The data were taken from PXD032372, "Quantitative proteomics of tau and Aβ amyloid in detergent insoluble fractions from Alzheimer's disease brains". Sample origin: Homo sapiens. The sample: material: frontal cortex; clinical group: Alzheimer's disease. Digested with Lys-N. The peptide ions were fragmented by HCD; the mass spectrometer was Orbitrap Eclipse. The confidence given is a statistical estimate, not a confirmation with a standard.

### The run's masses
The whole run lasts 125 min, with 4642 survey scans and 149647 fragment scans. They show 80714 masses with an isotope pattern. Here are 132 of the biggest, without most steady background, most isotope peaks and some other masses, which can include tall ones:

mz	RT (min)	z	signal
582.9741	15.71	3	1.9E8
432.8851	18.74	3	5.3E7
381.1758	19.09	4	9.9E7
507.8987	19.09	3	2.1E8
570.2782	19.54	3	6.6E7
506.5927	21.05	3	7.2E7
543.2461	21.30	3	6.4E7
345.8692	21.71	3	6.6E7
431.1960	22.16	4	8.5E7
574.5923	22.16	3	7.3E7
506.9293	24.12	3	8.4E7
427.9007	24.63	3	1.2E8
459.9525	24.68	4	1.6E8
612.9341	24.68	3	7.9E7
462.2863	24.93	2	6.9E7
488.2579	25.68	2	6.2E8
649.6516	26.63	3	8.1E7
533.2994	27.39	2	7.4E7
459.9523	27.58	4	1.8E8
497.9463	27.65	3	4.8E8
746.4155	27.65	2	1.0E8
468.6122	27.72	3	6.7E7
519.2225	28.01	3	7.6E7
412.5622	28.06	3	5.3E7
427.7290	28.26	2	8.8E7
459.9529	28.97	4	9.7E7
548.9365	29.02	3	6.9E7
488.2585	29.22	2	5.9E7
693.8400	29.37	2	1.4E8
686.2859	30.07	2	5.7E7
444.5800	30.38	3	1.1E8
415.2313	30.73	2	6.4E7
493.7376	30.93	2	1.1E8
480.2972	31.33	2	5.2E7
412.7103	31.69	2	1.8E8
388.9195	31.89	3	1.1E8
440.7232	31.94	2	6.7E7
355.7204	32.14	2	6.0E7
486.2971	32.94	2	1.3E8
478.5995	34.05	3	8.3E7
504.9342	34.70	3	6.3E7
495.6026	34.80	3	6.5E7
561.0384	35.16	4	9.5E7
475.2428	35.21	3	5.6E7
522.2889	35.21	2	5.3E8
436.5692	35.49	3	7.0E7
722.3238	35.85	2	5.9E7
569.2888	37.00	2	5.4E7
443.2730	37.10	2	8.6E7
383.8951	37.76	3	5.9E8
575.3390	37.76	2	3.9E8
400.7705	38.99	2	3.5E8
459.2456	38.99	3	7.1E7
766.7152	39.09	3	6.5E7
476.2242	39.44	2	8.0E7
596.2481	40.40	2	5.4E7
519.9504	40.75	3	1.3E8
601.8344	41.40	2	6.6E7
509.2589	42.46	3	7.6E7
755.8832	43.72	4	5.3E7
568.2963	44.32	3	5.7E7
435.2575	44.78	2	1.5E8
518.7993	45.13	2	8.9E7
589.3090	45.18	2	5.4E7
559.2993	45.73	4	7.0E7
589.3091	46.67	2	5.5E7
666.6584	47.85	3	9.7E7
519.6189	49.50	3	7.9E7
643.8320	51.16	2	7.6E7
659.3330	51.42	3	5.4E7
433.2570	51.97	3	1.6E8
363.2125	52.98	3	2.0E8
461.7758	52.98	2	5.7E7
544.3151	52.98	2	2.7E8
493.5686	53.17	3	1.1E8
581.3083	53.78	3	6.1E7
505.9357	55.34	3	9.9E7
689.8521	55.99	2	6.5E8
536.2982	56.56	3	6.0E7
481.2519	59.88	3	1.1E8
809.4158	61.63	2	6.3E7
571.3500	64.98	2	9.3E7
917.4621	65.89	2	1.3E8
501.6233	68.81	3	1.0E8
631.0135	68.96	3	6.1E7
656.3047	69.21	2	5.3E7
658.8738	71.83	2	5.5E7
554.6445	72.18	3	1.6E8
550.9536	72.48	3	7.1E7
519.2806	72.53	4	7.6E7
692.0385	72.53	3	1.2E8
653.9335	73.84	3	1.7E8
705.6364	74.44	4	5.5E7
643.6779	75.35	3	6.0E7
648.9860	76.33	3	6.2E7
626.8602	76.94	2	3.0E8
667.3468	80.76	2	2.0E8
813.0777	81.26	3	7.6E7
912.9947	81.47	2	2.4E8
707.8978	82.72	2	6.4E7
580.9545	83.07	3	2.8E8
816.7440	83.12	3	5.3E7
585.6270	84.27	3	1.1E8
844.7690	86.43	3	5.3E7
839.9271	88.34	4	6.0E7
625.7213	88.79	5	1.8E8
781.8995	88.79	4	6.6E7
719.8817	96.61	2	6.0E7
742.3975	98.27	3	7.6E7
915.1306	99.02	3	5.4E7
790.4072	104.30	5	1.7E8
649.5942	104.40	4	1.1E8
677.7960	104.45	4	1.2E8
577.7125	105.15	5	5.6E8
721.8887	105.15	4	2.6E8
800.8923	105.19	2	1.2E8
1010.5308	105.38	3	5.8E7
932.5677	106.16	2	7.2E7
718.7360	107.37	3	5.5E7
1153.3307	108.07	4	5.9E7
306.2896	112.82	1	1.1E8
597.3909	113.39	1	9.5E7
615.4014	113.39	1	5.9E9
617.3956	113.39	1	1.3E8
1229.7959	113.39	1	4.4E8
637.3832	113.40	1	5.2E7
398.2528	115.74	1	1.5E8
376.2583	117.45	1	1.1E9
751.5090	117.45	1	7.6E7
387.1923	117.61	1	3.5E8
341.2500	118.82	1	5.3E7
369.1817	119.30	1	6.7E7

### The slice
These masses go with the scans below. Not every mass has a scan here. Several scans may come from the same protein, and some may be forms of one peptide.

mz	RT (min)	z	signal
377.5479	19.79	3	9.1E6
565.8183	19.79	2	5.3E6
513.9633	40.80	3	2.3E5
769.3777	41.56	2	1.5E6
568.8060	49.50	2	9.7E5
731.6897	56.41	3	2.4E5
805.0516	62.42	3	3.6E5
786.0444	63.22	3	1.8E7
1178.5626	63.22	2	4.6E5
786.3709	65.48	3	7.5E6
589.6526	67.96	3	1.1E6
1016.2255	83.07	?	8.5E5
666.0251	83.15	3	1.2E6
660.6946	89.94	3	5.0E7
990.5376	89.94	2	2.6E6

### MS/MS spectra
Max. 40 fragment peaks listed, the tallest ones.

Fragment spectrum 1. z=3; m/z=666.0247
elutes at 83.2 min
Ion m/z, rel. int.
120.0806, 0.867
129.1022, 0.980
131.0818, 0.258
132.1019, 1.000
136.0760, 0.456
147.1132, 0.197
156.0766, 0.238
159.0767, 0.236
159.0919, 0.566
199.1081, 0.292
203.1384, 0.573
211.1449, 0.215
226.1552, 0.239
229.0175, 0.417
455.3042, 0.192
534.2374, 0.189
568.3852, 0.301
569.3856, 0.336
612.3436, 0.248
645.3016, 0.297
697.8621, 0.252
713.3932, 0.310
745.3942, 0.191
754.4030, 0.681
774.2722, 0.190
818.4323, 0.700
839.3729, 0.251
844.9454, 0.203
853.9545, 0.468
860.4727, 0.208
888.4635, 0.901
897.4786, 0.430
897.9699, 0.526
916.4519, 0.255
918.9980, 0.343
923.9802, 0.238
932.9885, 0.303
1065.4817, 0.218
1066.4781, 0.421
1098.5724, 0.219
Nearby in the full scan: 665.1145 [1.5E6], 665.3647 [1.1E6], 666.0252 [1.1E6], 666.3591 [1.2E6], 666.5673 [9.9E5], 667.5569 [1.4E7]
Annotated peaks:
m/z 132.1019: y(1)
m/z 203.1384: y(2)
m/z 226.1552: b(2)
m/z 612.3436: b(5)
m/z 713.3932: b(6)
m/z 860.4727: b(7)
m/z 697.8621: b(12) 2+
m/z 754.4030: b(13) 2+
m/z 818.4323: b(14) 2+
m/z 853.9545: b(15) 2+
m/z 897.4786: b(16) 2+
m/z 932.9885: b(17) 2+
m/z 745.3942: b(13)-H2O 2+
m/z 844.9454: b(15)-H2O 2+
m/z 888.4635: b(16)-H2O 2+
m/z 923.9802: b(17)-H2O 2+
m/z 131.0818: int. AS-CO
m/z 159.0767: int. AS
m/z 120.0806: F immonium
m/z 136.0760: Y immonium
m/z 159.0919: W immonium
Match: KPW(ox)ALTFSYGRALQASAL (70%); alternatively anything else (30%)

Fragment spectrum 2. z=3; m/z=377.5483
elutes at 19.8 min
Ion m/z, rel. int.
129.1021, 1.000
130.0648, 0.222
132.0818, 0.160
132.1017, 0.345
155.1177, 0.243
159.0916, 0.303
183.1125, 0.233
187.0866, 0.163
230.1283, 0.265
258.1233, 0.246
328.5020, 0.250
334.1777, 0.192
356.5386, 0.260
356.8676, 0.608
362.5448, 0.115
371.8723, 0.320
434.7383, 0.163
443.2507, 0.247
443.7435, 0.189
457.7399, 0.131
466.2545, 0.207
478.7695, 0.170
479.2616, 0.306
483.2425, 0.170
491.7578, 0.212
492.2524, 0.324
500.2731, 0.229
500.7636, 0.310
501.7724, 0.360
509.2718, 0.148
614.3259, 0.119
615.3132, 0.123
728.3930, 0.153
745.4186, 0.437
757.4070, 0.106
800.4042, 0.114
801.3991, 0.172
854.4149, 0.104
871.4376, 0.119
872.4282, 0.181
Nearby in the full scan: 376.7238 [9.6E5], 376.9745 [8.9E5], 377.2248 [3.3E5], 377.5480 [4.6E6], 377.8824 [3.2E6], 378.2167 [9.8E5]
Annotated peaks:
m/z 132.1017: y(1)
m/z 745.4186: y(7)
m/z 466.2545: y(8) 2+
m/z 501.7724: y(9) 2+
m/z 443.2507: b(8) 2+
m/z 500.2731: b(9) 2+
m/z 728.3930: y(7)-NH3
m/z 457.7399: y(8)-NH3 2+
m/z 183.1125: b(2)-NH3
m/z 434.7383: b(8)-NH3 2+
m/z 491.7578: b(9)-NH3 2+
m/z 371.8723: precursor-NH3 3+
m/z 159.0916: W immonium
Match: KAWGGKKENL (99%)

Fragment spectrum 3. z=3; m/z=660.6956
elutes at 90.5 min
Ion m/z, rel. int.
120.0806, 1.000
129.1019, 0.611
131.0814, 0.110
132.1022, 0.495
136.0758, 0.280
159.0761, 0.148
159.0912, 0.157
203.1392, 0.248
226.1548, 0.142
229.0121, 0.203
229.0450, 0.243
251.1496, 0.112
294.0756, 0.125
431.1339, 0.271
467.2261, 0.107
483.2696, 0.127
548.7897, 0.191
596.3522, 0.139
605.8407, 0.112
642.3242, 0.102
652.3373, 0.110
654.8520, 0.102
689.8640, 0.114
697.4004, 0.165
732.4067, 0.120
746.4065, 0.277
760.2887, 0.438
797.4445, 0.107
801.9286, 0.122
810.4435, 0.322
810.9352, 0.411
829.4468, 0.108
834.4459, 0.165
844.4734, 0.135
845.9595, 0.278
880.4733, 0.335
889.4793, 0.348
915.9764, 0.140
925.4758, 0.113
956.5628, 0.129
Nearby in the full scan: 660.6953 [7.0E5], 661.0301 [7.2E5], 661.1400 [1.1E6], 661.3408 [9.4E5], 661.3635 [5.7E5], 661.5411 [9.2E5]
Annotated peaks:
m/z 132.1022: y(1)
m/z 203.1392: y(2)
m/z 226.1548: b(2)
m/z 483.2696: b(4)
m/z 596.3522: b(5)
m/z 697.4004: b(6)
m/z 844.4734: b(7)
m/z 689.8640: b(12) 2+
m/z 746.4065: b(13) 2+
m/z 810.4435: b(14) 2+
m/z 845.9595: b(15) 2+
m/z 889.4793: b(16) 2+
m/z 801.9286: b(14)-NH3 2+
m/z 880.4733: b(16)-H2O 2+
m/z 915.9764: b(17)-H2O 2+
m/z 131.0814: int. AS-CO
m/z 159.0761: int. AS
m/z 120.0806: F immonium
m/z 136.0758: Y immonium
m/z 159.0912: W immonium
Match: KPWALTFSYGRALQASAL (99%)

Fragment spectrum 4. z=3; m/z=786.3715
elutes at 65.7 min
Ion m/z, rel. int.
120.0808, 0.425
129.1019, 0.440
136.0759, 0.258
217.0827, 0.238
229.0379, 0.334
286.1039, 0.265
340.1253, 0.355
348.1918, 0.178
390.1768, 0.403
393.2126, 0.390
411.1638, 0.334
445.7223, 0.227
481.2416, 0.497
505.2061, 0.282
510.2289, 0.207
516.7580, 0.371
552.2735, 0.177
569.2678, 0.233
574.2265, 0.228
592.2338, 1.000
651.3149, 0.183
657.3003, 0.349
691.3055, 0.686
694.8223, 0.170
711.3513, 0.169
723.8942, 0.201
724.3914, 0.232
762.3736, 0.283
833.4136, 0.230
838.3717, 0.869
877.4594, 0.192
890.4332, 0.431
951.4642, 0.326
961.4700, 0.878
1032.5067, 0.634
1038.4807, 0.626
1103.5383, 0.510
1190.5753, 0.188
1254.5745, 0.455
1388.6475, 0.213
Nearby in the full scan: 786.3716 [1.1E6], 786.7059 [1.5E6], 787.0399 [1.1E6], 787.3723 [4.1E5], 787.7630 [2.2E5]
Annotated peaks:
m/z 390.1768: y(3)
m/z 505.2061: y(4)
m/z 592.2338: y(5)
m/z 691.3055: y(6)
m/z 838.3717: y(7)
m/z 951.4642: y(8)
m/z 1038.4807: y(9)
m/z 1254.5745: y(11)
m/z 393.2126: b(3)
m/z 762.3736: b(7)
m/z 833.4136: b(8)
m/z 890.4332: b(9)
m/z 445.7223: b(9) 2+
m/z 961.4700: b(10)
m/z 481.2416: b(10) 2+
m/z 1032.5067: b(11)
m/z 516.7580: b(11) 2+
m/z 1103.5383: b(12)
m/z 552.2735: b(12) 2+
m/z 1190.5753: b(13)
m/z 574.2265: y(5)-H2O
m/z 651.3149: b(14)-H2O 2+
m/z 1388.6475: b(15)-H2O
m/z 694.8223: b(15)-H2O 2+
m/z 217.0827: int. SE
m/z 340.1253: int. SN(deam)H
m/z 348.1918: int. SLF
m/z 411.1638: int. SN(deam)HA
m/z 120.0808: F immonium
m/z 136.0759: Y immonium
Match: KYTPSGQAGAAASESLFVSN(deam)HAY (99%)

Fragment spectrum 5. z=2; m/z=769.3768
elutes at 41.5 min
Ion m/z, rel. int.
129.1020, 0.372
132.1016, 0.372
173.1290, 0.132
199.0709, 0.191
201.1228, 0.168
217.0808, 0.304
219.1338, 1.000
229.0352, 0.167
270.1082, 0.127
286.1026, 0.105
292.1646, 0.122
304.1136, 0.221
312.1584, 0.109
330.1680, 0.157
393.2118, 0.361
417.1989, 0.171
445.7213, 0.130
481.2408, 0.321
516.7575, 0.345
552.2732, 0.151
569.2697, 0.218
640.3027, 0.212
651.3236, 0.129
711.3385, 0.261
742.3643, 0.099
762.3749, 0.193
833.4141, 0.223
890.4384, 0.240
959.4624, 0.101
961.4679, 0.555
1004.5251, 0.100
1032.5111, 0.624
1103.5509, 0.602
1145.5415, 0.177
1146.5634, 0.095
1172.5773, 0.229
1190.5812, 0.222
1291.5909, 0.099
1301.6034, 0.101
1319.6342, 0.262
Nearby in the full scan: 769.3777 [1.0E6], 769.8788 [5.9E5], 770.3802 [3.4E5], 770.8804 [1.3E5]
Compared with scan 4, this peptide measures about 819.35 Da lighter. The peaks in common include scan 4's b(9) 2+, b(10), b(10) 2+, b(11), b(11) 2+, b(12), b(12) 2+ and b(13). Moved by the same mass: scan 4's y(9) to 219.1338 (y(2) here).
Annotated peaks:
m/z 132.1016: y(1)
m/z 219.1338: y(2)
m/z 1145.5415: y(13)
m/z 292.1646: b(2)
m/z 393.2118: b(3)
m/z 762.3749: b(7)
m/z 833.4141: b(8)
m/z 890.4384: b(9)
m/z 445.7213: b(9) 2+
m/z 961.4679: b(10)
m/z 481.2408: b(10) 2+
m/z 1032.5111: b(11)
m/z 516.7575: b(11) 2+
m/z 1103.5509: b(12)
m/z 552.2732: b(12) 2+
m/z 1190.5812: b(13)
m/z 1319.6342: b(14)
m/z 201.1228: y(2)-H2O
m/z 330.1680: y(3)-H2O
m/z 417.1989: y(4)-H2O
m/z 1172.5773: b(13)-H2O
m/z 1301.6034: b(14)-H2O
m/z 199.0709: int. SE-H2O
m/z 217.0808: int. SE
m/z 286.1026: int. SES-H2O
m/z 304.1136: int. SES
Match: KYTPSGQAGAAASESL (90%); alternatively KYTPGSQAGAAASESL (5%)
The peaks leave doubt about the order of one residue pair.

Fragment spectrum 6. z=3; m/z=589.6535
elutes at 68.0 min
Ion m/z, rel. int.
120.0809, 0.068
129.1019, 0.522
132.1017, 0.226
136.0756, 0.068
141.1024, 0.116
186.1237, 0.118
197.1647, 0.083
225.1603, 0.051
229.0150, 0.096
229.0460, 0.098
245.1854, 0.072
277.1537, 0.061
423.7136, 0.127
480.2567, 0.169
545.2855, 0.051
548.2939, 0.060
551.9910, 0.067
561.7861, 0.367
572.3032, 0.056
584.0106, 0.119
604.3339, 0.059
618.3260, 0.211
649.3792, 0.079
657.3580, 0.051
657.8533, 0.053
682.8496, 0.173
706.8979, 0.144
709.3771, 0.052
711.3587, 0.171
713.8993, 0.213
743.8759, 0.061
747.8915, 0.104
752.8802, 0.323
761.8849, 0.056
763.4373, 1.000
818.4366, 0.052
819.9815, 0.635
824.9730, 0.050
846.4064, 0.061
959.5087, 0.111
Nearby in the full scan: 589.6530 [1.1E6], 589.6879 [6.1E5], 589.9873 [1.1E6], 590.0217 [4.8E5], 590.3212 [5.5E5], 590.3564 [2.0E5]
Annotated peaks:
m/z 132.1017: y(1)
m/z 245.1854: y(2)
m/z 572.3032: b(5)
m/z 423.7136: b(7) 2+
m/z 959.5087: b(8)
m/z 480.2567: b(8) 2+
m/z 561.7861: b(9) 2+
m/z 618.3260: b(10) 2+
m/z 682.8496: b(11) 2+
m/z 711.3587: b(12) 2+
m/z 761.8849: b(13) 2+
m/z 752.8802: b(13)-H2O 2+
m/z 136.0756: Y immonium
Match: KALSD(cam)HHIYLEGTLL (35%); alternatively KALSDHH(cam)IYLEGTLL (10%); alternatively (cam)-KALSDHHIYLEGTLL (10%); alternatively KALSDH(cam)HIYLEGTLL (10%); alternatively anything else (35%)
The site of the modification is ambiguous.

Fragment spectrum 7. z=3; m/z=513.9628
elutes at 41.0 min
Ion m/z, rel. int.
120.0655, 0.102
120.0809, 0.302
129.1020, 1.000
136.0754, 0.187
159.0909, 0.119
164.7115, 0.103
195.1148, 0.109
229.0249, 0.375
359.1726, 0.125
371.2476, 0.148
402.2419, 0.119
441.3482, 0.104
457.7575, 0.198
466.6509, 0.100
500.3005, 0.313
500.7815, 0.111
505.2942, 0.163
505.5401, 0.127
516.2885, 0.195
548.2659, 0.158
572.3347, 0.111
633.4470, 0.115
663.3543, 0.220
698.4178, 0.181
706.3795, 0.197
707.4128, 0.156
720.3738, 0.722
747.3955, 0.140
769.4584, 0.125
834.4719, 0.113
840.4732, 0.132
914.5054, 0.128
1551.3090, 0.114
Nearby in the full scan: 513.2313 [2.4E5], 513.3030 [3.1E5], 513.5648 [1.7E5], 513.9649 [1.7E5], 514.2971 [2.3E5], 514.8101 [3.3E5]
Annotated peaks:
m/z 402.2419: y(4)
m/z 516.2885: y(5)
m/z 663.3543: y(6)
m/z 720.3738: y(7)
m/z 706.3795: y(14) 2+
m/z 129.1020: b(2) 2+
m/z 707.4128: b(7)
m/z 120.0809: F immonium
Match: KKPPGAQLGFNIRGG (90%)

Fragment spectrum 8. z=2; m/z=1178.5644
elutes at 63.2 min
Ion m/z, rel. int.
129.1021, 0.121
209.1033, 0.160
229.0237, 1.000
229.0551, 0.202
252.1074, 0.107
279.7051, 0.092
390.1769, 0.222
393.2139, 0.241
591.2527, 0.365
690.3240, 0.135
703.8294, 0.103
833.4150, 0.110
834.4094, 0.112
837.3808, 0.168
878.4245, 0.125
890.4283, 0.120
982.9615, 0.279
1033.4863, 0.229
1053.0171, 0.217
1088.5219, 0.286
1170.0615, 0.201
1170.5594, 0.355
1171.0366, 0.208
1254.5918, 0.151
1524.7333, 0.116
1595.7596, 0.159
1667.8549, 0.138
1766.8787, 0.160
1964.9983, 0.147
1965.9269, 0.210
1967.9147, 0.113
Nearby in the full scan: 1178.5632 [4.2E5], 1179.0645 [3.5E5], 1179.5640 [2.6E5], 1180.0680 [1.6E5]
Against scan 4, the neutral mass is about 0.98 Da lighter. Shared peaks include that scan's b(3), b(8), b(9) and y(3). Moved by the same mass: scan 4's y(5) to 591.2527, y(6) to 690.3240, y(7) to 837.3808.
Annotated peaks:
m/z 390.1769: y(3)
m/z 591.2527: y(5)
m/z 690.3240: y(6)
m/z 837.3808: y(7)
m/z 393.2139: b(3)
m/z 833.4150: b(8)
m/z 890.4283: b(9)
m/z 703.8294: b(15) 2+
m/z 1170.0615: precursor-NH3 2+
m/z 1170.5594: precursor-NH3 2+ iso1
Match: KYTPSGQAGAAASESLFVSNHAY (90%)

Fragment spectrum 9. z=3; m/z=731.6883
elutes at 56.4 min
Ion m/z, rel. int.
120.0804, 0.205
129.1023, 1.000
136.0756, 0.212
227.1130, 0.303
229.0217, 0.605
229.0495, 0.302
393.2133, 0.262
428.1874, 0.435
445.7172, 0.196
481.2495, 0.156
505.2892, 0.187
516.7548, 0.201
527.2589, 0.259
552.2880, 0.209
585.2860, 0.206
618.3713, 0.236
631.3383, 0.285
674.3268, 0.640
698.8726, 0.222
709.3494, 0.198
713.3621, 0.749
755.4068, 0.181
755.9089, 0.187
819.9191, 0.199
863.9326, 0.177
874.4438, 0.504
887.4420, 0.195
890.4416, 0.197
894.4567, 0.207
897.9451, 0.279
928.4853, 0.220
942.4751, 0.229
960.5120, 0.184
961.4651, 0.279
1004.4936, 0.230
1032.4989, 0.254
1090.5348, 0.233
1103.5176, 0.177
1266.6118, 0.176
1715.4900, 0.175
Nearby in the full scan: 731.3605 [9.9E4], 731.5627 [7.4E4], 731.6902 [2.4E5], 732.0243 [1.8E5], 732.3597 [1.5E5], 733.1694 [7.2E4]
Against scan 8, the neutral mass is about 163.07 Da lighter. Shared peaks include that scan's b(3) and b(9). Moved by the same mass: scan 8's y(3) to 227.1130 (y(2) here), y(5) to 428.1874 (y(4) here), y(6) to 527.2589 (y(5) here).
Annotated peaks:
m/z 227.1130: y(2)
m/z 428.1874: y(4)
m/z 527.2589: y(5)
m/z 674.3268: y(6)
m/z 874.4438: y(8)
m/z 1090.5348: y(10)
m/z 393.2133: b(3)
m/z 890.4416: b(9)
m/z 445.7172: b(9) 2+
m/z 961.4651: b(10)
m/z 481.2495: b(10) 2+
m/z 1032.4989: b(11)
m/z 516.7548: b(11) 2+
m/z 552.2880: b(12) 2+
m/z 120.0804: F immonium
m/z 136.0756: Y immonium
Match: KYTPSGQAGAAASESLFVSNHA (90%)

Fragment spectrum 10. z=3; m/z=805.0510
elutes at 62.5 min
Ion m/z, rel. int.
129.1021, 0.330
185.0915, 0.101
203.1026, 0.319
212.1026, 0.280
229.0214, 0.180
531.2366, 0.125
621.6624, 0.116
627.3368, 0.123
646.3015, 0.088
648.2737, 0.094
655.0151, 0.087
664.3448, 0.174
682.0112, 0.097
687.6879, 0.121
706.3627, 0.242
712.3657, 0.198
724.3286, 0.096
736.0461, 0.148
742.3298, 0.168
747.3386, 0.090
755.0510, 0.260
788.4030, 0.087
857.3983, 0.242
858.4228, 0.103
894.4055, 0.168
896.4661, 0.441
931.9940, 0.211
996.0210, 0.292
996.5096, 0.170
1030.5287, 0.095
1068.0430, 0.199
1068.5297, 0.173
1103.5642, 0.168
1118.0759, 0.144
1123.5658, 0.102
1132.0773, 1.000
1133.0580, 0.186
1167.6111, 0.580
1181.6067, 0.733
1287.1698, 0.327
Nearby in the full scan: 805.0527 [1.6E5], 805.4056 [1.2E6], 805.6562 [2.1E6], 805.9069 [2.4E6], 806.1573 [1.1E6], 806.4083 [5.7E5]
Annotated peaks:
m/z 648.2737: y(5)
m/z 747.3386: y(6)
m/z 894.4055: y(7)
m/z 1103.5642: b(12)
Match: KYTPSGQAGAAASESLFVSNH(cam)AY (35%); alternatively anything else (65%)

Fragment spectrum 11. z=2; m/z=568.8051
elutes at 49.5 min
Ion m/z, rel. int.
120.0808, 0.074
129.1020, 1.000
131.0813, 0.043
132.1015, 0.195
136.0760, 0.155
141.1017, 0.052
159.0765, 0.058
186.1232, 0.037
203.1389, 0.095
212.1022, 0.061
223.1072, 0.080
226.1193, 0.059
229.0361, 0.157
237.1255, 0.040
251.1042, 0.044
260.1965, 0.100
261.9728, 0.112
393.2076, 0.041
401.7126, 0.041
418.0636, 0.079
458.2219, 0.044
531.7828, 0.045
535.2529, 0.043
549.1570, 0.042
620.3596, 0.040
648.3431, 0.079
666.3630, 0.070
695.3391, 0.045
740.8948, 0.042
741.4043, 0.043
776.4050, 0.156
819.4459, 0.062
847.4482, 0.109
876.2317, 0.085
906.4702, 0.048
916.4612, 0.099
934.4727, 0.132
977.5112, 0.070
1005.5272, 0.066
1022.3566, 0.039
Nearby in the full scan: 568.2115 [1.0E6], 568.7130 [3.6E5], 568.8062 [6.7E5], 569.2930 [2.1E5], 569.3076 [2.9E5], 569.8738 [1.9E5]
Annotated peaks:
m/z 132.1015: y(1)
m/z 203.1389: y(2)
m/z 251.1042: b(2)
m/z 535.2529: b(5)
m/z 648.3431: b(6)
m/z 776.4050: b(7)
m/z 847.4482: b(8)
m/z 934.4727: b(9)
m/z 1005.5272: b(10)
m/z 916.4612: b(9)-H2O
m/z 223.1072: a(2)
m/z 819.4459: a(8)
m/z 977.5112: a(10)
m/z 136.0760: Y immonium
Match: SYGRALQASAL (99%)

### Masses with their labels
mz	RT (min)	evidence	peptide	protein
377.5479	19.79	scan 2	KAWGGKKENL	ALDOA
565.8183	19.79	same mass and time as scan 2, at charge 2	KAWGGKKENL	ALDOA
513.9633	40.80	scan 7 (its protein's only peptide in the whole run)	KKPPGAQLGFNIRGG	PDZD11 (rests on one peptide)
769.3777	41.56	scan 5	KYTPSGQAGAAASESL	ALDOA
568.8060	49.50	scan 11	SYGRALQASAL	ALDOA (or a close relative)
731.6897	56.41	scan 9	KYTPSGQAGAAASESLFVSNHA	ALDOA
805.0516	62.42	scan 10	KYTPSGQAGAAASESLFVSNH(cam)AY (only a guess)	ALDOA, if the peptide is right
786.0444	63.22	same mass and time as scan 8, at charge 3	KYTPSGQAGAAASESLFVSNHAY	ALDOA
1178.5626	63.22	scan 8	KYTPSGQAGAAASESLFVSNHAY	ALDOA
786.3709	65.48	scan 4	KYTPSGQAGAAASESLFVSN(deam)HAY	ALDOA
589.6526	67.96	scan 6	KALSD(cam)HHIYLEGTLL (only a guess)	ALDOA, if the peptide is right
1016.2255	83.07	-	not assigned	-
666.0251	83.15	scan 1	KPW(ox)ALTFSYGRALQASAL (uncertain)	ALDOA, if the peptide is right
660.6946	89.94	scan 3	KPWALTFSYGRALQASAL	ALDOA
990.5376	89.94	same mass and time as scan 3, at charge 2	KPWALTFSYGRALQASAL	ALDOA

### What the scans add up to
- Scans 2, 3, 4, 5, 8, 9 and 11: 6 peptides of Fructose-bisphosphate aldolase A (ALDOA, P04075). These scans cover residues 294-321 and 342-364 of its 364 residues. 1 of the peptides could also come from a close relative. Scans 1, 6 and 10 may belong here too.